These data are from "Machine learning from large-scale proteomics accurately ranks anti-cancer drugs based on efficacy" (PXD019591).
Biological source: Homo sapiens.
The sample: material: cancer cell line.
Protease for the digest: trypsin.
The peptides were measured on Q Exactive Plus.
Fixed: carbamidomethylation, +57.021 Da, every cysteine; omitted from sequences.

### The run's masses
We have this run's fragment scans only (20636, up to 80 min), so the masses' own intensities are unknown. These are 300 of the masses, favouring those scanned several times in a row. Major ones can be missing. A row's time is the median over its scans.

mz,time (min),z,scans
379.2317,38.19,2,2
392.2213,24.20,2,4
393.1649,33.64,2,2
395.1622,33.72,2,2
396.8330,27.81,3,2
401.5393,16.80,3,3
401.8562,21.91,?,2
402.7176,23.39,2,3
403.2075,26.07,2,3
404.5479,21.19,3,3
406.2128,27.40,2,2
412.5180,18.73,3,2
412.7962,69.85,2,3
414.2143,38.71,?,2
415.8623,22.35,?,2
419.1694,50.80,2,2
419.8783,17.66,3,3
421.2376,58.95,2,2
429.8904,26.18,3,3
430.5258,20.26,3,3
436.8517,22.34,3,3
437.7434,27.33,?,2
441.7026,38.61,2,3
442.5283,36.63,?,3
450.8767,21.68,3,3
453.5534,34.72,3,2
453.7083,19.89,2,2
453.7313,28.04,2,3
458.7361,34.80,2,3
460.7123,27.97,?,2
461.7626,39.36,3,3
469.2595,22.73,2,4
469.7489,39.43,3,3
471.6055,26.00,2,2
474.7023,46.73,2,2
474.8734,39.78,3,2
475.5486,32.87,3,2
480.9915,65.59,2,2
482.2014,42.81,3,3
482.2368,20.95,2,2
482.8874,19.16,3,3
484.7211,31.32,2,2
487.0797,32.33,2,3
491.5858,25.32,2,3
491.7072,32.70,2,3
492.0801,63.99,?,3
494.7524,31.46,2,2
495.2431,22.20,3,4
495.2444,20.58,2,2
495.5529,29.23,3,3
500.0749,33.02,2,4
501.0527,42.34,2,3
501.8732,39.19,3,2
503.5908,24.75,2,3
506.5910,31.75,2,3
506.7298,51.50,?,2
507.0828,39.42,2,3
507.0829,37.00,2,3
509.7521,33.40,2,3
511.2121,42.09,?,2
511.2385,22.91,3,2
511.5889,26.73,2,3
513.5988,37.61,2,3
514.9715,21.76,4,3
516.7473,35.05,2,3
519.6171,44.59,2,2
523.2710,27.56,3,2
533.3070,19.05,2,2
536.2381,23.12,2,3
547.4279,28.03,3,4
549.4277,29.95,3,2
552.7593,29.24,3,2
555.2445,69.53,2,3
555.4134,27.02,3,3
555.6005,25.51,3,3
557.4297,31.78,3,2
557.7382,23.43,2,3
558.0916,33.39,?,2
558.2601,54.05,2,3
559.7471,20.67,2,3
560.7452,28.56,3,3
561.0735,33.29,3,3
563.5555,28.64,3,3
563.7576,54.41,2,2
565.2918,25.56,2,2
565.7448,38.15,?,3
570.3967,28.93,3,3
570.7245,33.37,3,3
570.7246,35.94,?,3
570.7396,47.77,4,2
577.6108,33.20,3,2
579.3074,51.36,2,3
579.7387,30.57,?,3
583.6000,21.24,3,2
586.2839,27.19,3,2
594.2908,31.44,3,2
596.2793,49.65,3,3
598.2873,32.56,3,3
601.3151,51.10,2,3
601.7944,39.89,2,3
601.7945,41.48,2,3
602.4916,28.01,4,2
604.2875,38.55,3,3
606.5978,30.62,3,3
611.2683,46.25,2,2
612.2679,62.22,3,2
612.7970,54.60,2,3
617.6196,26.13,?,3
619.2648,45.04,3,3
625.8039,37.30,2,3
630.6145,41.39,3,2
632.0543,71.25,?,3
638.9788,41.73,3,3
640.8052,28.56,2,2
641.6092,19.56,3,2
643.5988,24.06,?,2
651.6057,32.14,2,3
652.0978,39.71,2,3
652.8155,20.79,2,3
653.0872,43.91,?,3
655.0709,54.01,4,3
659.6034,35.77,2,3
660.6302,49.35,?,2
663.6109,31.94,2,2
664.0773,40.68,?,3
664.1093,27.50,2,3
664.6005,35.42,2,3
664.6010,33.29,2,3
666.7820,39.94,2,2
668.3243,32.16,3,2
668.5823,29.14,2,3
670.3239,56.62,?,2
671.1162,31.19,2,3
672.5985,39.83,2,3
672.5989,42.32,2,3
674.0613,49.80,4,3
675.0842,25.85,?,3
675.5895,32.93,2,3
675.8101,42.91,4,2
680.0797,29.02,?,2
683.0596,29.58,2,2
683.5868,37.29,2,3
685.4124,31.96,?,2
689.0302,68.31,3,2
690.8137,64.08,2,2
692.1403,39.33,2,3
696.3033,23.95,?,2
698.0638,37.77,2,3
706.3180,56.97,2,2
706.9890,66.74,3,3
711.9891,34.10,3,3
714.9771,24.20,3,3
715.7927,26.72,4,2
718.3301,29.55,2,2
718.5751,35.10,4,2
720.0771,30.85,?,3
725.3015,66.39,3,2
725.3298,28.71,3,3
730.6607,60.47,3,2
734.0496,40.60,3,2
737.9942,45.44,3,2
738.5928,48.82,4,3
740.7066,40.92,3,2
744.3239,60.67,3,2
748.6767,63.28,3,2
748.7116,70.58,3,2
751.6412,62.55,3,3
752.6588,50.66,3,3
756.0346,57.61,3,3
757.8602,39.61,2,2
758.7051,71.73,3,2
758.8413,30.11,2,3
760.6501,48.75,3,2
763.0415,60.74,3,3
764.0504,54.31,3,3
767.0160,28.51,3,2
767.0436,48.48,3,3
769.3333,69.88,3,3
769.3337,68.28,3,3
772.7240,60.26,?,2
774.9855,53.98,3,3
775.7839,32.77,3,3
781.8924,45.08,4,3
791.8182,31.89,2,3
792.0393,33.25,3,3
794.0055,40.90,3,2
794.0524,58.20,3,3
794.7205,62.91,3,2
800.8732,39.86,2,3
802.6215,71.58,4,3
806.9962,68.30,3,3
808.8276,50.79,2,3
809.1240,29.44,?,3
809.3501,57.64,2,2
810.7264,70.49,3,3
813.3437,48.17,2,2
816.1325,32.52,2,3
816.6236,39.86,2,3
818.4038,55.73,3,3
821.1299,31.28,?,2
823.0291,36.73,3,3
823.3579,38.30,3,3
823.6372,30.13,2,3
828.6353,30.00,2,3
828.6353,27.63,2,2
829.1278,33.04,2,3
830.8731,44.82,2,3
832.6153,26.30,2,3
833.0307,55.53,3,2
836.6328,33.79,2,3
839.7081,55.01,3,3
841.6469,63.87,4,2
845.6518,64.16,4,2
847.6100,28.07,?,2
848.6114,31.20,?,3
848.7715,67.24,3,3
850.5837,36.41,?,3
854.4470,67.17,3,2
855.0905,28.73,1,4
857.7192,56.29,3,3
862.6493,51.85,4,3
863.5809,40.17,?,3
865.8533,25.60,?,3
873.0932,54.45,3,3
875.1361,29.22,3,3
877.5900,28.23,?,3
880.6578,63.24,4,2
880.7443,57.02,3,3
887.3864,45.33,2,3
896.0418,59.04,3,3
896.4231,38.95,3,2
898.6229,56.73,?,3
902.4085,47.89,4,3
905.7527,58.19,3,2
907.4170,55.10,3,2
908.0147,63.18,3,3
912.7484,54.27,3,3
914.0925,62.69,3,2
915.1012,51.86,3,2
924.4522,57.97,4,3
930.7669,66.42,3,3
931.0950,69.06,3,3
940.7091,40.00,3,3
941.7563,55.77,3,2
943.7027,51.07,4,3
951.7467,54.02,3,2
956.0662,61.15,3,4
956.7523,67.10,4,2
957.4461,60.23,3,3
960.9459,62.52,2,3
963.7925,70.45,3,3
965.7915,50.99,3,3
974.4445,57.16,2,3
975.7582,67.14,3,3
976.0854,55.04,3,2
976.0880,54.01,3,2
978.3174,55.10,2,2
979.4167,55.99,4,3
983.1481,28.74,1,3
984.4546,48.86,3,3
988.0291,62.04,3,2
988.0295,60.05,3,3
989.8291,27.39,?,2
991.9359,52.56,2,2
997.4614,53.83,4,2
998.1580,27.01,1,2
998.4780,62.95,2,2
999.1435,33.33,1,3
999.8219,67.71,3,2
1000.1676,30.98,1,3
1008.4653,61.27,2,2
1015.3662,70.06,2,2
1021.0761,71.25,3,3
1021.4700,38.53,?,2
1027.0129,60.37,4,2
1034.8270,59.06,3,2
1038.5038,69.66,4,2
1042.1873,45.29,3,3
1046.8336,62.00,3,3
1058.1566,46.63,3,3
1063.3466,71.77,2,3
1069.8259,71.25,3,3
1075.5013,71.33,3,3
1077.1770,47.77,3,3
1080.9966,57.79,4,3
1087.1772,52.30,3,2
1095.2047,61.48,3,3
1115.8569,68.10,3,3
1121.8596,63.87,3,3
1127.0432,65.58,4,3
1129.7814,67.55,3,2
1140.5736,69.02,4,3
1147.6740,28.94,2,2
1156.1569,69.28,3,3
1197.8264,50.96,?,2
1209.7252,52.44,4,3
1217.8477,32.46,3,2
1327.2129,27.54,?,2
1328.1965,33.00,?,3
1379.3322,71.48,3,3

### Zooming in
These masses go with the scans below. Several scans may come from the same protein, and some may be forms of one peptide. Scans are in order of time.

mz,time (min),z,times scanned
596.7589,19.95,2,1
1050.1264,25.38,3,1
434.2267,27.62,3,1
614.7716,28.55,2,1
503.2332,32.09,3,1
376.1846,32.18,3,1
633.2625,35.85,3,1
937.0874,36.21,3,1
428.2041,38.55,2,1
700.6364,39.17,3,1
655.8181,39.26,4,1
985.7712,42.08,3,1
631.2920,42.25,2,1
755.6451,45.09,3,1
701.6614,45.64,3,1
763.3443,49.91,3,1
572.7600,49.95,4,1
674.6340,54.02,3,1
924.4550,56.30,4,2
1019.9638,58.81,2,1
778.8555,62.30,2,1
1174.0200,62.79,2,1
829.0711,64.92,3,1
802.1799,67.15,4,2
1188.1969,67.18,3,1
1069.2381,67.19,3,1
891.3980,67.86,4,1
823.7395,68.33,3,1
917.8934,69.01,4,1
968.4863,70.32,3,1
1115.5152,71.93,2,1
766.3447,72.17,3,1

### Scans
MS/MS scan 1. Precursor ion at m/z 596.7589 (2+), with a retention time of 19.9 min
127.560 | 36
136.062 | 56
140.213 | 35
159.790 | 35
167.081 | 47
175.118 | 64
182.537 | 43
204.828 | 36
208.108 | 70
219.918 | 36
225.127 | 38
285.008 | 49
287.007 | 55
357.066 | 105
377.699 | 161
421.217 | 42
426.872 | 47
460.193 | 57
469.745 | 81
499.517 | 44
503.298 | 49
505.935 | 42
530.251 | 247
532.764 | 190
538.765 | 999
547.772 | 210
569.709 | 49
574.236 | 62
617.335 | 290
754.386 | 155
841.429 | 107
Peaks accounted for: none
Top hit: none found

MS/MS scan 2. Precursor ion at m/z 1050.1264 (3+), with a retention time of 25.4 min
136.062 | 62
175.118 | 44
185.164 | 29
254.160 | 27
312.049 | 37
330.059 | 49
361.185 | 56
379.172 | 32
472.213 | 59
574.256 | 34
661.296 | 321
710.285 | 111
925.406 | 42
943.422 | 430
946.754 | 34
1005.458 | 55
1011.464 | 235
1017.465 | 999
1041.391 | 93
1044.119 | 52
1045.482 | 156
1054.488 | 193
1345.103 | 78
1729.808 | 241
Peaks accounted for: y1 +R (175.118), y3 +GE (361.185), y10 (1041.391), y14^2+ (710.285), b19 (1729.808), b23^2+ (1054.488), y6-H3PO4 (574.256), y10-H3PO4 (943.422), y10-H3PO4^2+ (472.213), y14-H3PO4^2+ (661.296), b23-H2O^2+ (1045.482), a2 (185.164), parent-H3PO4^3+ (1017.465), parent-H2O^3+ (1044.119), internal-PR (254.160), internal-PGSH (379.172)
Top hit: LVPRPGSGSSSGSSNSGSQPGSHPGSQSGS(ph)GER
Estimated probability: 30%
Other possibilities: LVPRPGSGSSSGSSNSGSQPGSHPGSQS(ph)GSGER (25%); LVPRPGSGSSSGSSNSGSQPGSHPGS(ph)QSGSGER (5%); none of these (40%)

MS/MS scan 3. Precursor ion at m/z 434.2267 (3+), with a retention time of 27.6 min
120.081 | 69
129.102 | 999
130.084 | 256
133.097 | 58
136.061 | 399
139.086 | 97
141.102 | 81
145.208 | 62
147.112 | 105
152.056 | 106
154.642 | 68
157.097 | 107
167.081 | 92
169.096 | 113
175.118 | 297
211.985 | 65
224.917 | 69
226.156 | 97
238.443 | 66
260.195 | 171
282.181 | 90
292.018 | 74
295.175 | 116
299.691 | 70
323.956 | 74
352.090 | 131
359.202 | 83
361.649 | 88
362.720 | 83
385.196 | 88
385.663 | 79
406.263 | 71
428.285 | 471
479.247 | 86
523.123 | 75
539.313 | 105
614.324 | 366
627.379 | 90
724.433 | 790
Peaks accounted for: y1 +K (147.112), y2 +L (260.195), y4 +PA (428.285), y6 +AQ (627.379), y7 +P (724.433), y7^2+ (362.720), b3 +PS(ph)S (352.090), y1-H2O (129.102), y1-NH3 (130.084), y5-NH3 (539.313), b2-H3PO4 (167.081), internal-PAL (282.181)
Top hit: PS(ph)SPKPAQPALK
Estimated probability: 55%
Other possibilities: PSS(ph)PKPAQPALK (40%)

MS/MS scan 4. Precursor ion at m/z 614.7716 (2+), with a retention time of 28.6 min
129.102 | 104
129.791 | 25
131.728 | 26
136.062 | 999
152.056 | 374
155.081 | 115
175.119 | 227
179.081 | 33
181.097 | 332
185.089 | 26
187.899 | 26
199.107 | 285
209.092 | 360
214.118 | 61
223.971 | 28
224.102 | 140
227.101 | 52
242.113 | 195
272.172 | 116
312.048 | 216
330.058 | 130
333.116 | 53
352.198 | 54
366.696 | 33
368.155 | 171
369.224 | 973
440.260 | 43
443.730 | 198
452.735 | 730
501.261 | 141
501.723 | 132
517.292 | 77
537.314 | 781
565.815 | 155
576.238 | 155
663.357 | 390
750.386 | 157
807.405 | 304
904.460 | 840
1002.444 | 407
Peaks accounted for: y1 +R (175.119), y2 +P (272.172), y3 +P (369.224), y4 +A (440.260), y5 +P (537.314), y10 (1002.444), y10^2+ (501.723), b2 +EP (227.101), y3-NH3 (352.198), y7-H3PO4 (663.357), y8-H3PO4 (750.386), y9-H3PO4 (807.405), y10-H3PO4 (904.460), y10-H3PO4^2+ (452.735), y11-H3PO4^2+ (501.261), b2-H2O (209.092), a2 (199.107), internal-PG (155.081), internal-PGS-H2O (224.102), internal-PGS (242.113)
Top hit: EPPGSGS(ph)PAPPR
Estimated probability: 98%
Other possibilities: none in contention

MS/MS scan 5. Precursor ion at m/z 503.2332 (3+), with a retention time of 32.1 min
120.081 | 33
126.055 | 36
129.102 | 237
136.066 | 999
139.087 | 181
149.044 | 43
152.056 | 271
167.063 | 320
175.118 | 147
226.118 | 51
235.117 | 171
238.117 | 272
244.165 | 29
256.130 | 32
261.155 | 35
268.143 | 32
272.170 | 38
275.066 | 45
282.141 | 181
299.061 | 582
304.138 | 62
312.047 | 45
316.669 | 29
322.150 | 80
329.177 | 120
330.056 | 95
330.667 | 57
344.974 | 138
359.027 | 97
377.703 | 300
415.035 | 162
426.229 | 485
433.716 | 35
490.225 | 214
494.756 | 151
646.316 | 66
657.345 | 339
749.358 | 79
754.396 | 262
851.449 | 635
Peaks accounted for: y1 +R (175.118), y5 (657.345), y5^2+ (329.177), y6 +P (754.396), y6^2+ (377.703), y7 +P (851.449), y7^2+ (426.229), y8^2+ +H (494.756), b3-H3PO4 (238.117), internal-PAS (256.130), internal-SPH-H2O (304.138), internal-SPH (322.150), imm(F) (120.081)
Top hit: S(ph)PASPHPPPFTHR
Estimated probability: 60%
Other possibilities: SPAS(ph)PHPPPFTHR (40%)

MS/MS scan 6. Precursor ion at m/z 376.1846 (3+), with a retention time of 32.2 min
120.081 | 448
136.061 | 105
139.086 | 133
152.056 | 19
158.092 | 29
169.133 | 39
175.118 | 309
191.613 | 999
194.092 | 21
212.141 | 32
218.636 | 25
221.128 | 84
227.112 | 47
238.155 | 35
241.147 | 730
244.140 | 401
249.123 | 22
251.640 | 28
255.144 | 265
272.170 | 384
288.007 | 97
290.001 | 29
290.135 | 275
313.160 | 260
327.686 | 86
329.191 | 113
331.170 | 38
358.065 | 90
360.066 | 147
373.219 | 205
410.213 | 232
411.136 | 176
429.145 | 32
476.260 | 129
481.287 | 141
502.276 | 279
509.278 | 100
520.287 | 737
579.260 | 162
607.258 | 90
Peaks accounted for: y1 +R (175.118), y2 +P (272.170), y3 +T (373.219), y4 +F (520.287), b2 +SR (244.140), b3 +S(ph) (411.136), b5 +PV (607.258), y1-NH3 (158.092), y2-NH3 (255.144), y4-H2O (502.276), y4-H2O^2+ (251.640), b2-NH3 (227.112), b3-H3PO4 (313.160), b4-H3PO4 (410.213), b5-H3PO4 (509.278), a5 (579.260), internal-FT-CO (221.128), internal-FT (249.123), imm(F) (120.081)
Top hit: SRS(ph)PVFTPR
Estimated probability: 99%
Other possibilities: none in contention

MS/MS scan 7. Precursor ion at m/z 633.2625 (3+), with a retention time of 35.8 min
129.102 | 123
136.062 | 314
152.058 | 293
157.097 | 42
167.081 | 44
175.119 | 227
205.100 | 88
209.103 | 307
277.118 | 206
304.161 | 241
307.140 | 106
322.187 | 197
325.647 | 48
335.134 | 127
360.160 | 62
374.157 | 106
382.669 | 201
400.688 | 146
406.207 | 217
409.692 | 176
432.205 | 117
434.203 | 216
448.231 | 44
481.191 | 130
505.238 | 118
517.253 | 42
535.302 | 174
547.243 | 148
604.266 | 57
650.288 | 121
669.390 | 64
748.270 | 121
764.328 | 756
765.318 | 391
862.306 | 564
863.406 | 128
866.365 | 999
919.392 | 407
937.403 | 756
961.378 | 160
Peaks accounted for: y1 +R (175.119), y2 +E (304.161), y4 +NE (547.243), y6 +MS (765.318), y7 +T (866.365), y8 +A (937.403), b2 +AH (209.103), b3 +L (322.187), b7 (748.270), b8 +N (862.306), b9 +V (961.378), b9^2+ (481.191), y6-H2O^2+ (374.157), y8-H2O (919.392), b5-H3PO4 (448.231), b7-H3PO4 (650.288), b7-H3PO4^2+ (325.647), b8-H3PO4 (764.328), b8-H3PO4^2+ (382.669), b9-H3PO4 (863.406), b9-H3PO4^2+ (432.205)
Top hit: AHLGS(ph)SDNVATMSNEER
Estimated probability: 55%
Other possibilities: AHLGSS(ph)DNVATMSNEER (40%)

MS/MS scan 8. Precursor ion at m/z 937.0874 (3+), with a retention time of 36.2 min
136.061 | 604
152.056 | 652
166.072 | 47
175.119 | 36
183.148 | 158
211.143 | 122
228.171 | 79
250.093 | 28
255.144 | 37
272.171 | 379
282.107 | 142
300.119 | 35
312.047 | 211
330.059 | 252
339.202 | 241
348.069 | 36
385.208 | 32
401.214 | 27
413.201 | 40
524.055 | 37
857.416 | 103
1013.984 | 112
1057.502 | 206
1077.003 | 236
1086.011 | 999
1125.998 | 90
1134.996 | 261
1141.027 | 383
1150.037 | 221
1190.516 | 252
Peaks accounted for: y1 +R (175.119), y2 +P (272.171), y3 +E (401.214), y21^2+ (1134.996), b3 +DSP (300.119), b4 +L (413.201), y2-NH3 (255.144), y16-H3PO4^2+ (857.416), y19-H3PO4^2+ (1013.984), y20-H3PO4^2+ (1057.502), y21-H3PO4^2+ (1086.011), y21-H2O^2+ (1125.998), y22-H3PO4^2+ (1150.037), y22-NH3^2+ (1190.516), b3-H2O (282.107), a4 (385.208), internal-PL-CO (183.148), internal-PL (211.143), internal-PLQ (339.202)
Top hit: DSPLQGSGQQNSQAGQRNSTS(ph)SIEPR
Estimated probability: 25%
Other possibilities: DSPLQGSGQQNSQAGQRNSTSS(ph)IEPR (20%); DSPLQGSGQQNSQAGQRNS(ph)TSSIEPR (15%); DSPLQGSGQQNS(ph)QAGQRNSTSSIEPR (15%); none of these (25%)

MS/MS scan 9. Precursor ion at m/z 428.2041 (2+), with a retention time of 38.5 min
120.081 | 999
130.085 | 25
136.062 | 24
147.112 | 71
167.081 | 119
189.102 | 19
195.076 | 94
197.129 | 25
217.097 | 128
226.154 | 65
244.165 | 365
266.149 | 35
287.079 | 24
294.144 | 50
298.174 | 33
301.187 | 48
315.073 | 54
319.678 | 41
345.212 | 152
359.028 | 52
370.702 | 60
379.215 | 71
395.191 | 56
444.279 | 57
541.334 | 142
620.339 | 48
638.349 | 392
Peaks accounted for: y1 +K (147.112), y2 +P (244.165), y3 +T (345.212), y4 +V (444.279), y5 +P (541.334), b2 +FS(ph) (315.073), y1-NH3 (130.085), y2-H2O (226.154), b2-H3PO4 (217.097), a2 (287.079), parent-H3PO4^2+ (379.215), internal-PV (197.129), internal-PVT (298.174), imm(F) (120.081)
Top hit: FS(ph)PVTPK
Estimated probability: 99%
Other possibilities: none in contention

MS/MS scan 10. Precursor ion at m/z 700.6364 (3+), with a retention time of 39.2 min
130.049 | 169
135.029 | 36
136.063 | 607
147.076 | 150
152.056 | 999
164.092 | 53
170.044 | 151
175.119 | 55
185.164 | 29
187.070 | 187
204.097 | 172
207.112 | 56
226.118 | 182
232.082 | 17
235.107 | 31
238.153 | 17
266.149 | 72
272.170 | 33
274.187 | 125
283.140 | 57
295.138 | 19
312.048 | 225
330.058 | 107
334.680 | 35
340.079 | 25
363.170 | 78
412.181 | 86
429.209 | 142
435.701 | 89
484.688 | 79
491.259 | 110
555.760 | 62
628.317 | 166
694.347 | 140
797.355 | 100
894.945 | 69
Peaks accounted for: y1 +R (175.119), y2 +V (274.187), b5 (628.317), b6-NH3^2+ (363.170)
Top hit: EENVRNS(ph)FWIY(ph)DIVR
Estimated probability: 55%
Other possibilities: none of these (45%)

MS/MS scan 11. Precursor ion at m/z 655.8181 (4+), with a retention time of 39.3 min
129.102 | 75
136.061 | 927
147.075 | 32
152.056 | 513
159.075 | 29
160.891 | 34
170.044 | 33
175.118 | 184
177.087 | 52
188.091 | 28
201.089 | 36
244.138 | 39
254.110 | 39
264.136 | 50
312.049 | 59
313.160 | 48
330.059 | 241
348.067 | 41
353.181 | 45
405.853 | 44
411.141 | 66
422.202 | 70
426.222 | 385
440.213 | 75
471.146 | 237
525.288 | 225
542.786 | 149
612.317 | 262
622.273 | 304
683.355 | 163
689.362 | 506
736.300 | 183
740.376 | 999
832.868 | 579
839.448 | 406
Peaks accounted for: y1 +R (175.118), y4 +GGH (426.222), y5 +V (525.288), y6 +S (612.317), y7 +A (683.355), y8 +G (740.376), y9 +V (839.448), y15^2+ (689.362), b2 +SR (244.138), b3 +S(ph) (411.141), b6 +PLD (736.300), b10^2+ (622.273), b3-H3PO4 (313.160), b15-H2O^2+ (832.868), internal-SA (159.075), internal-PPSA (353.181), internal-PPSAS (440.213)
Top hit: SRS(ph)PLDKDTYPPSASVVGASVGGHR
Estimated probability: 85%
Other possibilities: none of these (15%)

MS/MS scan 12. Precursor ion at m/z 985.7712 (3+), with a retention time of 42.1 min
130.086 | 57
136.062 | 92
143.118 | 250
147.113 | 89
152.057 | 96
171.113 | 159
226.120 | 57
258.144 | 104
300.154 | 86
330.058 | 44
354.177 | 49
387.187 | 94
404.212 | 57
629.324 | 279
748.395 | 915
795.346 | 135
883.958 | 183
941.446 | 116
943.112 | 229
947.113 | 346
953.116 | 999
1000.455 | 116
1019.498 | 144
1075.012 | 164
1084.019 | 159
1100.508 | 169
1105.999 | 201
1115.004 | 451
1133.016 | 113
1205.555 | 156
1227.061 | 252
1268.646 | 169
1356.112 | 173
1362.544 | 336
Peaks accounted for: y1 +K (147.113), y3 +QE (404.212), y5 +PQ (629.324), y11 (1268.646), y13^2+ +AR (748.395), y15^2+ +RD (883.958), y19^2+ (1133.016), b2 +GI (171.113), b3 +E (300.154), y1-NH3 (130.086), y2-H2O (258.144), y3-NH3 (387.187), y18-H3PO4^2+ (1019.498), y19-H3PO4^2+ (1084.019), b12-H3PO4 (1362.544), b14-H3PO4^2+ (795.346), b18-H3PO4^2+ (1000.455), b20-H3PO4^2+ (1115.004), b24-H3PO4^2+ (1356.112), a2 (143.118), parent-H3PO4^3+ (953.116), internal-QP (226.120), internal-QPQ (354.177)
Top hit: GIEFEDES(ph)SDRDARPALETQPQQEK
Estimated probability: 45%
Other possibilities: GIEFEDESS(ph)DRDARPALETQPQQEK (45%)

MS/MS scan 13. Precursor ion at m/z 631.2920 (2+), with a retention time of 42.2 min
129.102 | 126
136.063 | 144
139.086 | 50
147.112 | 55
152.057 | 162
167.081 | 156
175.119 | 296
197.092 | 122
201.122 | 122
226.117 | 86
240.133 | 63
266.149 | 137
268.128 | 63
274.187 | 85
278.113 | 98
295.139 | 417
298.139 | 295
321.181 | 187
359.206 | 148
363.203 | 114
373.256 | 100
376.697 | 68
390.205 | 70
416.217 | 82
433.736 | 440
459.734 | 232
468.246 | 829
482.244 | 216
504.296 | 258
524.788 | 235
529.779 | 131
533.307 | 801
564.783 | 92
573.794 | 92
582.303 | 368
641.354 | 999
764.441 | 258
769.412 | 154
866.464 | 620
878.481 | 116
Peaks accounted for: y1 +R (175.119), y2 +V (274.187), y3 +V (373.256), y4 +M (504.296), y5 +H (641.354), y5^2+ (321.181), y6 +Q (769.412), y7 +P (866.464), y7^2+ (433.736), y6-NH3^2+ (376.697), y8-H3PO4^2+ (468.246), y9-H3PO4^2+ (524.788), b3-H3PO4 (298.139), a2 (201.122), parent-H3PO4^2+ (582.303), internal-PQ (226.117)
Top hit: DLS(ph)PQHMVVR
Estimated probability: 99%
Other possibilities: none in contention

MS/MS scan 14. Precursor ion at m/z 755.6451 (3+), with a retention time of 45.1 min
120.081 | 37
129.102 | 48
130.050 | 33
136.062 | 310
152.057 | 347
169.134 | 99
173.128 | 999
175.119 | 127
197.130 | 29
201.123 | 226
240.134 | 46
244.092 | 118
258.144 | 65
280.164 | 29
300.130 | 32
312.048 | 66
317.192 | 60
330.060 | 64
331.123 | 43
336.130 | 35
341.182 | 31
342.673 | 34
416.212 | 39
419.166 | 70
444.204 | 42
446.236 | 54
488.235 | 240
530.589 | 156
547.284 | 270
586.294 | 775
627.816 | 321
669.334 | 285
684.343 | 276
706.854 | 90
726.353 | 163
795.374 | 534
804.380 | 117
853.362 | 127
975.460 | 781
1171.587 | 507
Peaks accounted for: y1 +R (175.119), y3 +AA (317.192), y4 +E (446.236), y5 +T (547.284), y6 +H (684.343), y6^2+ (342.673), y7^2+ +F (416.212), y9 +GS (975.460), y9^2+ (488.235), y11 +PV (1171.587), y11^2+ (586.294), b2 +SL (201.123), b3 +G (258.144), b5 +GE (444.204), y12-H3PO4^2+ (627.816), y14-H3PO4^2+ (706.854), b3-H2O (240.134), a2 (173.128), internal-PV-CO (169.134), internal-PV (197.130), internal-GGE (244.092), internal-PVGS (341.182), imm(F) (120.081)
Top hit: SLGGES(ph)SGGTT(ph)PVGSFHTEAAR
Estimated probability: 55%
Other possibilities: SLGGESS(ph)GGTT(ph)PVGSFHTEAAR (35%)

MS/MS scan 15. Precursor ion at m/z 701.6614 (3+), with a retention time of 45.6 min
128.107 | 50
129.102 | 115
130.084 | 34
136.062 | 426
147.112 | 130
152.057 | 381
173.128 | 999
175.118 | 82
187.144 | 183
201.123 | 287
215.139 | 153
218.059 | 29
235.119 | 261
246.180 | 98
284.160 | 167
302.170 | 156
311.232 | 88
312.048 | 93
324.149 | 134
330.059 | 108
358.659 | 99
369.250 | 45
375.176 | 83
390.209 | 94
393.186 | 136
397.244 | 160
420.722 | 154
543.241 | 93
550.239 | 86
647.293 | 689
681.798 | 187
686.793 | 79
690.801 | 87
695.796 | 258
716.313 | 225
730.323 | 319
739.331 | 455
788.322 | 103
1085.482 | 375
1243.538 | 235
Peaks accounted for: y1 +R (175.118), y3 +SQ (390.209), y4 +C (550.239), y5 +P (647.293), y5^2+ (324.149), y14^2+ (788.322), b2 +SL (201.123), b3 +T (302.170), y6-H3PO4 (716.313), y6-H3PO4^2+ (358.659), y10-H3PO4 (1085.482), y10-H3PO4^2+ (543.241), y12-H3PO4 (1243.538), y13-H3PO4^2+ (690.801), y14-H3PO4^2+ (739.331), b3-H2O (284.160), b4-H2O (397.244), a2 (173.128), internal-LT-CO (187.144), internal-LT (215.139), internal-PH (235.119), internal-PHGT (393.186)
Top hit: SLTLLPHGTPNSAS(ph)PCSQR
Estimated probability: 98%
Other possibilities: none in contention

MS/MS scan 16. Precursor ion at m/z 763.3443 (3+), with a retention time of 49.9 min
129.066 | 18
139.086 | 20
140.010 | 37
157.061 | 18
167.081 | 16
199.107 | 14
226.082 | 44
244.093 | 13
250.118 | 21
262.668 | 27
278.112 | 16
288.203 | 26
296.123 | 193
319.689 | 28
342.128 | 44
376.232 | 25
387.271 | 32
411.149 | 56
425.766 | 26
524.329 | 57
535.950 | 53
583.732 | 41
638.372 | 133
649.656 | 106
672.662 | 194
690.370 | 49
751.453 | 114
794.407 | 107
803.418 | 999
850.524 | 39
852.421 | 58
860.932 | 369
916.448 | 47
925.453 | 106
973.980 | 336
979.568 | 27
Peaks accounted for: y2 +LR (288.203), y3 +V (387.271), y4 +H (524.329), y4^2+ (262.668), y5 +N (638.372), y5^2+ (319.689), y6 +L (751.453), y6^2+ (376.232), y7 +V (850.524), y7^2+ (425.766), y8 +E (979.568), y11^2+ +RDE (690.370), y13^2+ +PE (803.418), y14^2+ +D (860.932), y15^2+ +E (925.453), y16^2+ +P (973.980), y16^3+ (649.656), y13-H2O^2+ (794.407), y14-NH3^2+ (852.421), y15-H2O^2+ (916.448), b2-H2O (157.061), b3-H3PO4 (244.093), internal-PED (342.128)
Top hit: SSS(ph)PEDPERDEEVLNHVLR
Estimated probability: 45%
Other possibilities: SS(ph)SPEDPERDEEVLNHVLR (30%); S(ph)SSPEDPERDEEVLNHVLR (20%)

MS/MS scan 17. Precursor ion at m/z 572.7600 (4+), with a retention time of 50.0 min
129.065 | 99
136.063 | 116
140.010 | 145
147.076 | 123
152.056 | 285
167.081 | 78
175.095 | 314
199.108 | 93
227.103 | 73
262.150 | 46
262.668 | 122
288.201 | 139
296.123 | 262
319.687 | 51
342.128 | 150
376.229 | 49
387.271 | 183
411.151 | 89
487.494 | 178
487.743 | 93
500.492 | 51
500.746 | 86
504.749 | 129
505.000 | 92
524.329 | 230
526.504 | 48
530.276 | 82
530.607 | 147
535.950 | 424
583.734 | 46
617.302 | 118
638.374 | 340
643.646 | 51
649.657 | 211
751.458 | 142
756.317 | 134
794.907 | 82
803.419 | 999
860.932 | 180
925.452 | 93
Peaks accounted for: y2 +LR (288.201), y3 +V (387.271), y4 +H (524.329), y4^2+ (262.668), y5 +N (638.374), y5^2+ (319.687), y6 +L (751.458), y6^2+ (376.229), y13^2+ (803.419), y13^3+ (535.950), y14^2+ +D (860.932), y15^2+ +E (925.452), y15^3+ (617.302), y16^3+ +P (649.657), y16^4+ (487.494), y13-NH3^2+ (794.907), a2 (147.076), internal-PE-CO (199.108), internal-PE (227.103), internal-PED (342.128), internal-PERDEE (756.317), y16^4+ 13C (487.743)
Top hit: SSS(ph)PEDPERDEEVLNHVLR
Estimated probability: 60%
Other possibilities: SS(ph)SPEDPERDEEVLNHVLR (20%); S(ph)SSPEDPERDEEVLNHVLR (15%)

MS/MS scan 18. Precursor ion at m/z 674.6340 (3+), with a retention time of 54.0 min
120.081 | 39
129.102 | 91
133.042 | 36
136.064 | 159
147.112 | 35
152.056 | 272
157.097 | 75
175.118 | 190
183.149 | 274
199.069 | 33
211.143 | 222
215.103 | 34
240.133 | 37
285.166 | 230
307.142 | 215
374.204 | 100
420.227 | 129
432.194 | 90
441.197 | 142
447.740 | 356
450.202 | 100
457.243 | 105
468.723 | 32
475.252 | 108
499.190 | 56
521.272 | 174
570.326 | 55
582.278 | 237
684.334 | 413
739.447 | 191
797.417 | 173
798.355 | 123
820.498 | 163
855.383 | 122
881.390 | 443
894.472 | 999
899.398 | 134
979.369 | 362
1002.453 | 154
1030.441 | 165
Peaks accounted for: y1 +K (147.112), y2 +C (307.142), y3 +L (420.227), y4 +T (521.272), y5 +Y (684.334), y6 +L (797.417), y7 +P (894.472), y7^2+ (447.740), b2 +RQ (285.166), b8^2+ (499.190), y1-H2O (129.102), b5-H3PO4 (582.278), b7-H3PO4 (798.355), b8-H3PO4 (899.398), b8-H2O (979.369), b8-H3PO4^2+ (450.202), b9-H3PO4 (1030.441), internal-PL-CO (183.149), internal-PL (211.143), internal-PLY (374.204), internal-PLYT (475.252), imm(C(cam)) (133.042)
Top hit: RQPS(ph)MSETMPLYTLCK
Estimated probability: 80%
Other possibilities: RQPSMS(ph)ETMPLYTLCK (20%)

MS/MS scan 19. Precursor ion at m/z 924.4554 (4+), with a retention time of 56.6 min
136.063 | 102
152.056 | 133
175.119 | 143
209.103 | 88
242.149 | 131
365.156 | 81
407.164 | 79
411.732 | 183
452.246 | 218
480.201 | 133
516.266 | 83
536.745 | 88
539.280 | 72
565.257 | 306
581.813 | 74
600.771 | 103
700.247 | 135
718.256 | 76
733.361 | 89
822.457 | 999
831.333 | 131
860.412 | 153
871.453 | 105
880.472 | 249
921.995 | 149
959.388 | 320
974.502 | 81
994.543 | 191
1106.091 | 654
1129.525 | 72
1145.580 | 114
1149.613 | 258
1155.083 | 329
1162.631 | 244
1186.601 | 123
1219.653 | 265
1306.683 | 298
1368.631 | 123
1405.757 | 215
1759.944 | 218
Peaks accounted for: y1 +R (175.119), y7 (822.457), y7^2+ (411.732), y9 +AT (994.543), y11 +PA (1162.631), y11^2+ (581.813), y12 +G (1219.653), y13 +S (1306.683), y14 +V (1405.757), y18 (1759.944), y18^2+ (880.472), y23^2+ (1155.083), b2 +AH (209.103), b7 (718.256), b8 +L (831.333), b9 +Q (959.388), b9^2+ (480.201), b10^2+ +L (536.745), b11^2+ +G (565.257), b12^2+ +A (600.771), y19-H3PO4^2+ (921.995), y23-H3PO4^2+ (1106.091), y24-H3PO4^2+ (1149.613), b4-H3PO4 (365.156), b7-H2O (700.247), b8-H3PO4 (733.361), b8-H2O^2+ (407.164), b10-H3PO4 (974.502), b11-H3PO4^2+ (516.266), b14-H2O (1368.631), internal-LQ (242.149), internal-PAATPT (539.280)
Top hit: AHSS(ph)PASLQLGAVSPGTLT(ph)PTGVVSGPAATPTAQHLR
Estimated probability: 70%
Other possibilities: AHS(ph)SPASLQLGAVSPGTLT(ph)PTGVVSGPAATPTAQHLR (20%)

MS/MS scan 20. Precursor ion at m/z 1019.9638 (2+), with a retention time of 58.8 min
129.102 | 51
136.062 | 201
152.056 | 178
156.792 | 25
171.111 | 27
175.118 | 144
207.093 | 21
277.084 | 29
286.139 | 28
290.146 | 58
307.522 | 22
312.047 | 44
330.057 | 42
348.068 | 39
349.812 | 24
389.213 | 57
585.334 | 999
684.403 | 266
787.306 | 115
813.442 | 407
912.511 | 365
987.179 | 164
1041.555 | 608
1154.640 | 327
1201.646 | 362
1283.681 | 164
Peaks accounted for: y1 +R (175.118), y2 +D (290.146), y3 +V (389.213), y5 +PV (585.334), y6 +V (684.403), y7 +E (813.442), y8 +V (912.511), y9 +E (1041.555), y10 +I (1154.640), y11 +E (1283.681), b2 +AV (171.111), b3 +D (286.139), b8-H3PO4 (787.306)
Top hit: AVDS(ph)SSEEIEVEVPVVDR
Estimated probability: 40%
Other possibilities: AVDSS(ph)SEEIEVEVPVVDR (35%); AVDSSS(ph)EEIEVEVPVVDR (20%)

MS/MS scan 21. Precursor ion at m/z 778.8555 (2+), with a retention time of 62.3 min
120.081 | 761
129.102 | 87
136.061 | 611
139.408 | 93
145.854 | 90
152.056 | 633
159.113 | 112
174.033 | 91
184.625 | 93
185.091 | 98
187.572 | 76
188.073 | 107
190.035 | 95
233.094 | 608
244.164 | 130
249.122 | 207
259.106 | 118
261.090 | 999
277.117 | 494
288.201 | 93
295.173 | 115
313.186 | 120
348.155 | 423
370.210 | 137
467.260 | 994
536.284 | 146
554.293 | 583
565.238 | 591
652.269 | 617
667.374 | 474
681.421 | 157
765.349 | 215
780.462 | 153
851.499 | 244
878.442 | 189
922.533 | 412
Peaks accounted for: y2 +PK (244.164), y5 +PGS(ph) (565.238), y6 +S (652.269), y7 +L (765.349), y8 +L (878.442), b2 +ME (261.090), y1-H2O (129.102), y3-H3PO4 (313.186), y4-H3PO4 (370.210), y5-H3PO4 (467.260), y6-H3PO4 (554.293), y7-H3PO4 (667.374), y8-H3PO4 (780.462), y9-H3PO4 (851.499), y10-H3PO4 (922.533), a2 (233.094), internal-SP (185.091), internal-EF-CO (249.122), internal-EF-H2O (259.106), internal-EF (277.117), internal-FEA (348.155), imm(F) (120.081)
Top hit: MEFEAALLSPGS(ph)PK
Estimated probability: 99%
Other possibilities: none in contention

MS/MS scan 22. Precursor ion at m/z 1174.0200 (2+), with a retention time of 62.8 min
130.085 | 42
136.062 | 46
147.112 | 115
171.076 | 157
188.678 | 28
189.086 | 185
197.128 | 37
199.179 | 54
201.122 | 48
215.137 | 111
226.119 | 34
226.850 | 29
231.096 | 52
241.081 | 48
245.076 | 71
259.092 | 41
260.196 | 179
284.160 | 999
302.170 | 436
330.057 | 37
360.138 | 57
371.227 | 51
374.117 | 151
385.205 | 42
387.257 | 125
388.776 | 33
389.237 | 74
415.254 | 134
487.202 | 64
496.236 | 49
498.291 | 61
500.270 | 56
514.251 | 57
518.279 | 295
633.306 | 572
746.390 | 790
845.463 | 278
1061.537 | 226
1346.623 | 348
Peaks accounted for: y1 +K (147.112), y2 +L (260.196), y3 +E (389.237), y4 +E (518.279), y5 +D (633.306), y6 +L (746.390), y7 +V (845.463), y9 +SE (1061.537), b2 +TS (189.086), b3 +L (302.170), b4 +I (415.254), y1-NH3 (130.085), y3-H2O (371.227), y4-H2O (500.270), y12-H3PO4 (1346.623), b2-H2O (171.076), b3-H2O (284.160), b5-H2O (498.291), a4 (387.257), internal-IT-H2O (197.128), internal-SL (201.122), internal-IT (215.137), internal-TE (231.096), internal-EE-H2O (241.081), internal-ED (245.076), internal-EE (259.092), internal-TEE (360.138), internal-EED (374.117), internal-LDEE (487.202)
Top hit: TSLITEEEDS(ph)TSEVLDEELK
Estimated probability: 70%
Other possibilities: TSLITEEEDST(ph)SEVLDEELK (20%)

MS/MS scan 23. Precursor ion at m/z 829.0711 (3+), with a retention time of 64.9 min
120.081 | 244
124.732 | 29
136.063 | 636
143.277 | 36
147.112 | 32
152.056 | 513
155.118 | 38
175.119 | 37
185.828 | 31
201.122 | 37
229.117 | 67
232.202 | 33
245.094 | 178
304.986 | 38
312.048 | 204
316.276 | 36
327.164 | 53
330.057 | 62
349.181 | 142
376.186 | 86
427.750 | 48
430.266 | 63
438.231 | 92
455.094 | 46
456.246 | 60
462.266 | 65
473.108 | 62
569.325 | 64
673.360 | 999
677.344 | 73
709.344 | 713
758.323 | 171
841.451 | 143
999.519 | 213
Peaks accounted for: y1 +R (175.119), y3 +SS (349.181), y4 +L (462.266), y6 +PN (673.360), y14^2+ (758.323), b2 +LS (201.122), y8-H3PO4 (841.451), y10-H3PO4 (999.519), y14-H3PO4^2+ (709.344), b5-H2O (456.246), b6-H2O (569.325), internal-PM(ox) (245.094)
Top hit: LSVSSLLAAGAPM(ox)SSSAS(ph)VPNLSSR
Estimated probability: 90%
Other possibilities: none in contention

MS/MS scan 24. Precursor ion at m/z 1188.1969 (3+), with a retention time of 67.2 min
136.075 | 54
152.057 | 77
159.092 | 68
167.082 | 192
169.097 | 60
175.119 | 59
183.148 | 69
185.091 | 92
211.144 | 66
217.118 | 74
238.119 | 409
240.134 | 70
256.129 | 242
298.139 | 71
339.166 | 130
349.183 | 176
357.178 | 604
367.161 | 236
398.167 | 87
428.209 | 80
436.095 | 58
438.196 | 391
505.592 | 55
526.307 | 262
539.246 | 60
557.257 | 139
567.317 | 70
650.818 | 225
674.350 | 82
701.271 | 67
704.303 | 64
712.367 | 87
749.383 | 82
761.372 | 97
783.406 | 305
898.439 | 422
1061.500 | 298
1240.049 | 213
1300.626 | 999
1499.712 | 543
Peaks accounted for: y1 +R (175.119), y4 +THL (526.307), y6 +AD (712.367), y7 +A (783.406), y8 +D (898.439), y9 +Y (1061.500), y12 +PAA (1300.626), y12^2+ (650.818), y15 +GAA (1499.712), b3 +(ac)-SAP (298.139), b6 +SAT (557.257), b4-H2O (367.161), b5-H2O (438.196), b6-H2O (539.246), b8-H2O (749.383), internal-PS-H2O (167.082), internal-AP (169.097), internal-PI-CO (183.148), internal-PS (185.091), internal-PI (211.144), internal-APS-H2O (238.119), internal-AAP (240.134), internal-APS (256.129), internal-PSAT (357.178), internal-PGEN (398.167), internal-PSATPI (567.317), imm(Y) (136.075), imm(W) (159.092)
Top hit: (ac)-SAPSATPIFAPGENCS(ph)PAWGAAPAAYDAADTHLR
Estimated probability: 85%
Other possibilities: none of these (15%)

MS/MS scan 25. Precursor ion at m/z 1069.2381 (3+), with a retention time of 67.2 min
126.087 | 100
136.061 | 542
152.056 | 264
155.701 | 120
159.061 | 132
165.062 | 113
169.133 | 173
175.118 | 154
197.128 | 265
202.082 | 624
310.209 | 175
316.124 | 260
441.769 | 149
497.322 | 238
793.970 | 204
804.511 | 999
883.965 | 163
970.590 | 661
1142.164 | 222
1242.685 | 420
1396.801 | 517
Peaks accounted for: y1 +R (175.118), y4 +PPK (497.322), y7 +PPL (804.511), b2 +NS (202.082), b3 +N (316.124), y9-H3PO4 (970.590), y22-H3PO4^2+ (1142.164), y27-H3PO4^2+ (1396.801), internal-PV-CO (169.133), internal-PV (197.128)
Top hit: NSNPVIAELSQAINSGTLLSKPS(ph)PPLPPKR
Estimated probability: 60%
Other possibilities: none of these (40%)

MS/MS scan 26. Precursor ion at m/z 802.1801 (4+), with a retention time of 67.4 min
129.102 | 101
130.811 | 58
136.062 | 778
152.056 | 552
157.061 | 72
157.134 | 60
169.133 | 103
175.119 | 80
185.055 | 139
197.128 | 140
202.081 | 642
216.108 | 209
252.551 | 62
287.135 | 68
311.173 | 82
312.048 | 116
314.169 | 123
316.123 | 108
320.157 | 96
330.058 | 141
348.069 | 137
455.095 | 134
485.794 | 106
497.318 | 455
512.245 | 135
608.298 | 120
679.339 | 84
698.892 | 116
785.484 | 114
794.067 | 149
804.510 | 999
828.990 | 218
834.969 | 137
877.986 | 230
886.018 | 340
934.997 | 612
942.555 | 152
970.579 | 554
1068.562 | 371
Peaks accounted for: y1 +R (175.119), y4 +PPK (497.318), y7 +PPL (804.510), y9 +PS(ph) (1068.562), y12^2+ +LSK (698.892), y16^2+ (877.986), y17^2+ +N (934.997), b2 +NS (202.081), b3 +N (316.123), b5 +PV (512.245), y9-H3PO4 (970.579), y9-H3PO4^2+ (485.794), y15-H3PO4^2+ (785.484), y16-H3PO4^2+ (828.990), y17-H3PO4^2+ (886.018), y18-H3PO4^2+ (942.555), b2-NH3 (185.055), b6-NH3 (608.298), b7-NH3 (679.339), internal-PV-CO (169.133), internal-PV (197.128), internal-SQA (287.135), internal-NPV (311.173), internal-IAE (314.169)
Top hit: NSNPVIAELSQAINSGTLLSKPS(ph)PPLPPKR
Estimated probability: 90%
Other possibilities: none in contention

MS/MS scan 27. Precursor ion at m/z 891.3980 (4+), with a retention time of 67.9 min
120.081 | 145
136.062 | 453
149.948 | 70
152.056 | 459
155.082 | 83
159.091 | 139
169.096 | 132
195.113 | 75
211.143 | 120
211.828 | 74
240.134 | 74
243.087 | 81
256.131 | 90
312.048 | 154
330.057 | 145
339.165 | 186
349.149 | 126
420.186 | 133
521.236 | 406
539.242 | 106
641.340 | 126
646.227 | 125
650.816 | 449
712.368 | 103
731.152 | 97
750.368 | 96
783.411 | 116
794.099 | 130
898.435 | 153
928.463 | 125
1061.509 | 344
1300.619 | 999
Peaks accounted for: y5 (641.340), y6 +A (712.368), y7 +A (783.411), y8 +D (898.435), y9 +Y (1061.509), y12 +PAA (1300.619), y12^2+ (650.816), y15^2+ +GAA (750.368), b6-H3PO4 (539.242), internal-PG (155.082), internal-AP (169.096), internal-PI (211.143), internal-AAP (240.134), internal-APS (256.131), imm(F) (120.081), imm(W) (159.091)
Top hit: (ac)-SAPSAT(ph)PIFAPGENCSPAWGAAPAAYDAADTHLR
Estimated probability: 25%
Other possibilities: (ac)-SAPSATPIFAPGENCS(ph)PAWGAAPAAYDAADTHLR (15%); (ac)-SAPS(ph)ATPIFAPGENCSPAWGAAPAAYDAADTHLR (10%); (ac)-S(ph)APSATPIFAPGENCSPAWGAAPAAYDAADTHLR (10%); none of these (40%)

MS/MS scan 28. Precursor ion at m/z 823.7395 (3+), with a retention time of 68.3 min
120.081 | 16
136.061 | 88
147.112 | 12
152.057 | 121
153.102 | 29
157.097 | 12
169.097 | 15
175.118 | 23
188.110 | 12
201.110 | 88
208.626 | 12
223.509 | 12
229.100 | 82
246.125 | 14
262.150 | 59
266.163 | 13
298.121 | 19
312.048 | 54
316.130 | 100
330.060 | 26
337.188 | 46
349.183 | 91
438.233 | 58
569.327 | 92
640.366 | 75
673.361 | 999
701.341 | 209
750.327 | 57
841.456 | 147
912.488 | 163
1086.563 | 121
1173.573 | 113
Compared with scan 23, the neutral mass is about 15.99 Da lighter. The peaks in common include scan 23's y1, y3 and y6. Shifted by that mass, divided by the ion's charge: that scan's y14^2+ to 750.327.
Peaks accounted for: y1 +R (175.118), y2 +S (262.150), y3 +S (349.183), y6 +PNL (673.361), y6^2+ (337.188), y14^2+ (750.327), y8-H3PO4 (841.456), y9-H3PO4 (912.488), y11-H3PO4 (1086.563), y12-H3PO4 (1173.573), y14-H3PO4^2+ (701.341), b6-H2O (569.327), internal-AP (169.097), internal-PM (229.100), internal-PMS-H2O (298.121), internal-PMS (316.130)
Top hit: LSVSSLLAAGAPMSSSAS(ph)VPNLSSR
Estimated probability: 90%
Other possibilities: none in contention

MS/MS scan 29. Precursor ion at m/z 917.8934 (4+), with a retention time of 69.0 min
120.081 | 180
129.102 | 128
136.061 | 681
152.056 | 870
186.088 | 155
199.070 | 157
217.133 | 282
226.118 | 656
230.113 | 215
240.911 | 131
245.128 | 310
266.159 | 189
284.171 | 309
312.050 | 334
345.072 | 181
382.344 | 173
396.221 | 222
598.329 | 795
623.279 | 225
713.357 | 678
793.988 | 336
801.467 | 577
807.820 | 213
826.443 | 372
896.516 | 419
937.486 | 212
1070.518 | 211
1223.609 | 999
Peaks accounted for: y2 +HK (284.171), y5 +SVQ (598.329), y6 +D (713.357), y7 +L (826.443), y9 +DE (1070.518), y1-H2O (129.102), y2-H2O (266.159), y14-NH3^2+ (807.820), b5-H3PO4 (396.221), imm(F) (120.081)
Top hit: LGGS(ph)VLGQIPFLQNCEDEDSDEDDELDSVQHK
Estimated probability: 45%
Other possibilities: LGGSVLGQIPFLQNCEDEDS(ph)DEDDELDSVQHK (15%); none of these (40%)

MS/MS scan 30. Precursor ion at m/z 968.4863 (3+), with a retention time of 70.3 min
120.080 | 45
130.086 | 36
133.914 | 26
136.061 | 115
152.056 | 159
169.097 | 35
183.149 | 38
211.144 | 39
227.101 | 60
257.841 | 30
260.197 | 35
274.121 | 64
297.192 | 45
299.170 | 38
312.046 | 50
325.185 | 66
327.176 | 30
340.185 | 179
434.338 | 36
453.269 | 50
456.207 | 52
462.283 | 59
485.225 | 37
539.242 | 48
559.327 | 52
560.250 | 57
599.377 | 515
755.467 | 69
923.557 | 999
Peaks accounted for: y2 +LK (260.197), y5 +PEI (599.377), y7 +GV (755.467), y9 +PA (923.557), y9^2+ (462.283), y1-NH3 (130.086), b5-H2O (456.207), internal-PA (169.097), internal-PI-CO (183.149), internal-PI (211.144), internal-PE (227.101), internal-LC (274.121), internal-PAGV (325.185), internal-PEI (340.185), internal-PEIL (453.269)
Top hit: DGSTLTLQTPSS(ph)PILCTQPAGVPEILK
Estimated probability: 20%
Other possibilities: DGSTLTLQT(ph)PSSPILCTQPAGVPEILK (15%); DGS(ph)TLTLQTPSSPILCTQPAGVPEILK (10%); DGSTLTLQTPSSPILCT(ph)QPAGVPEILK (5%); none of these (50%)

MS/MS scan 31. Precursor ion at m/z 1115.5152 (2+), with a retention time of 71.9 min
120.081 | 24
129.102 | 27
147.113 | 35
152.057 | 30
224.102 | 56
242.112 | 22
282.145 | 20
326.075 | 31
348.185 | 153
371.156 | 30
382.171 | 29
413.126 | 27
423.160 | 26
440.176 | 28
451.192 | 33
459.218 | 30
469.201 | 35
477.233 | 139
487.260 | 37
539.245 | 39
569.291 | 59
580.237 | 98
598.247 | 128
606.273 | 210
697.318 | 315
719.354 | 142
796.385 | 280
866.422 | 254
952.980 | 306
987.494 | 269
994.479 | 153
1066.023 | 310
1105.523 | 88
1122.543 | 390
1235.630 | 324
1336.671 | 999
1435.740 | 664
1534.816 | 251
Peaks accounted for: y1 +K (147.113), y3 +SN (348.185), y4 +E (477.233), y5 +E (606.273), y6 +L (719.354), y7 +F (866.422), y8 +Q (994.479), y9 +Q (1122.543), y10 +L (1235.630), y11 +T (1336.671), y12 +V (1435.740), y13 +V (1534.816), y17^2+ (952.980), b3 +TGS(ph) (326.075), y1-H2O (129.102), y4-H2O (459.218), y9-NH3 (1105.523), y18-H3PO4^2+ (987.494), b5-H3PO4 (382.171), b6-H3PO4 (469.201), b7-H3PO4 (598.247), b8-H3PO4 (697.318), b9-H3PO4 (796.385), internal-PGS-H2O (224.102), internal-PGS (242.112), internal-PGSE (371.156), internal-PGSEVV (569.291), imm(F) (120.081)
Top hit: TGS(ph)PGSEVVTLQQFLEESNK
Estimated probability: 98%
Other possibilities: none in contention

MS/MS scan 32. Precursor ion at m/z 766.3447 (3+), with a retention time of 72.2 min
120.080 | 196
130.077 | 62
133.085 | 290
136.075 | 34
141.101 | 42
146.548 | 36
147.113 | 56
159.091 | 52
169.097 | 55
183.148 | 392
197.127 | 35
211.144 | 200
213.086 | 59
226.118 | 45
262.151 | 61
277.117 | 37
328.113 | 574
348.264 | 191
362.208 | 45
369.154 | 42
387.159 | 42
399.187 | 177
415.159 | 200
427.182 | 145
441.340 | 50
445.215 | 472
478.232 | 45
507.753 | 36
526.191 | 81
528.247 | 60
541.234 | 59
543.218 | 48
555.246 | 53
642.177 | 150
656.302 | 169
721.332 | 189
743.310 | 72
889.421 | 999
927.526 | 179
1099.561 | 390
Peaks accounted for: y1 +K (147.113), y4 +EMA (478.232), y6 +GW (721.332), y8 +PA (889.421), y8^2+ (445.215), y10 +PL (1099.561), b5-NH3 (642.177), internal-PA-CO (141.101), internal-PA (169.097), internal-IP-CO (183.148), internal-VP (197.127), internal-IP (211.144), internal-PD (213.086), internal-PAG (226.118), internal-FE (277.117), internal-PDD (328.113), internal-PDDV (427.182), imm(F) (120.080), imm(W) (159.091)
Top hit: QSS(ph)FEIPDDVPLPAGWEMAK
Estimated probability: 45%
Other possibilities: QS(ph)SFEIPDDVPLPAGWEMAK (40%)

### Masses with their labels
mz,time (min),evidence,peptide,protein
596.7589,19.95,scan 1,unknown,-
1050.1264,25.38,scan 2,LVPRPGSGSSSGSSNSGSQPGSHPGSQSGS(ph)GER (only a guess),"MAP4K4, if the peptide is right"
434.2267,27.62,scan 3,PS(ph)SPKPAQPALK (site uncertain),EPS8L3
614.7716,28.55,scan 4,EPPGSGS(ph)PAPPR,GPATCH8
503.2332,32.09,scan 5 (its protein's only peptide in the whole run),S(ph)PASPHPPPFTHR (site uncertain),CPEB4 (rests on one peptide)
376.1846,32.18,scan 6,SRS(ph)PVFTPR,VAV2
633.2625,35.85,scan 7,AHLGS(ph)SDNVATMSNEER (site uncertain),FAM169A
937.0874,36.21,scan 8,DSPLQGSGQQNSQAGQRNSTS(ph)SIEPR (only a guess),"a variant or close relative of MAP4K4, if the peptide is right"
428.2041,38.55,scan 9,FS(ph)PVTPK,ZYX
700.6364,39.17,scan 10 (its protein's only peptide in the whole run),EENVRNS(ph)FWIY(ph)DIVR (uncertain),"MKLN1, if the peptide is right (rests on one peptide)"
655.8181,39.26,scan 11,SRS(ph)PLDKDTYPPSASVVGASVGGHR,RBM15
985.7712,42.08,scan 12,GIEFEDES(ph)SDRDARPALETQPQQEK (site uncertain),FAM169A
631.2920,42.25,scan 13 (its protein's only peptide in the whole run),DLS(ph)PQHMVVR,HARS2 (rests on one peptide)
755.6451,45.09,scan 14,SLGGES(ph)SGGTT(ph)PVGSFHTEAAR (site uncertain),ARHGEF11
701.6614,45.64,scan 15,SLTLLPHGTPNSAS(ph)PCSQR,OSBPL10
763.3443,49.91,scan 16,SSS(ph)PEDPERDEEVLNHVLR (site uncertain),EPS8L3
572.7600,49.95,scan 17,SSS(ph)PEDPERDEEVLNHVLR (site uncertain),EPS8L3
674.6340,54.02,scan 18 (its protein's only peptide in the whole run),RQPS(ph)MSETMPLYTLCK (site uncertain),CTDP1 (rests on one peptide)
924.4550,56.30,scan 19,AHSS(ph)PASLQLGAVSPGTLT(ph)PTGVVSGPAATPTAQHLR (site uncertain),YAP1
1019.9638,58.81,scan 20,AVDS(ph)SSEEIEVEVPVVDR (site uncertain),FAM169A
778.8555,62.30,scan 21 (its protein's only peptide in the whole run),MEFEAALLSPGS(ph)PK,AKIRIN1 (rests on one peptide)
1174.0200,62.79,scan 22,TSLITEEEDS(ph)TSEVLDEELK (site uncertain),FAM169A
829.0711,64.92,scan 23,LSVSSLLAAGAPM(ox)SSSAS(ph)VPNLSSR,HECTD1
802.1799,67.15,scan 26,NSNPVIAELSQAINSGTLLSKPS(ph)PPLPPKR,PHACTR4
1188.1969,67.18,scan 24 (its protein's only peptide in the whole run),(ac)-SAPSATPIFAPGENCS(ph)PAWGAAPAAYDAADTHLR,GAMT (rests on one peptide)
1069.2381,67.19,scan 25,NSNPVIAELSQAINSGTLLSKPS(ph)PPLPPKR (uncertain),"PHACTR4, if the peptide is right"
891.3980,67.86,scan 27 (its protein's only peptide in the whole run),(ac)-SAPSAT(ph)PIFAPGENCSPAWGAAPAAYDAADTHLR (only a guess),"GAMT, if the peptide is right (rests on one peptide)"
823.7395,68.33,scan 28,LSVSSLLAAGAPMSSSAS(ph)VPNLSSR,HECTD1
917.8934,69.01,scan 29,LGGS(ph)VLGQIPFLQNCEDEDSDEDDELDSVQHK (only a guess),"STRN4, if the peptide is right"
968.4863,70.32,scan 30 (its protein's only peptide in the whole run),DGSTLTLQTPSS(ph)PILCTQPAGVPEILK (only a guess),"NFAT5, if the peptide is right (rests on one peptide)"
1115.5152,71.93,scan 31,TGS(ph)PGSEVVTLQQFLEESNK,CCDC88A
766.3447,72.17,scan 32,QSS(ph)FEIPDDVPLPAGWEMAK (site uncertain),YAP1

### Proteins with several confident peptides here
- Scans 3, 16 and 17: 2 peptides of Epidermal growth factor receptor kinase substrate 8-like protein 3 (EPS8L3, Q8TE67). These scans cover residues 229-247 and 443-454 of its 593 residues.
- Scans 7, 12, 20 and 22: 4 peptides of Soluble lamin-associated protein of 75 kDa (FAM169A, Q9Y6X4). These scans cover residues 391-415, 438-457, 522-538 and 632-649 of its 670 residues.
- Scans 19 and 32: 2 peptides of Transcriptional coactivator YAP1 (YAP1, P46937). These scans cover residues 125-181 of its 504 residues.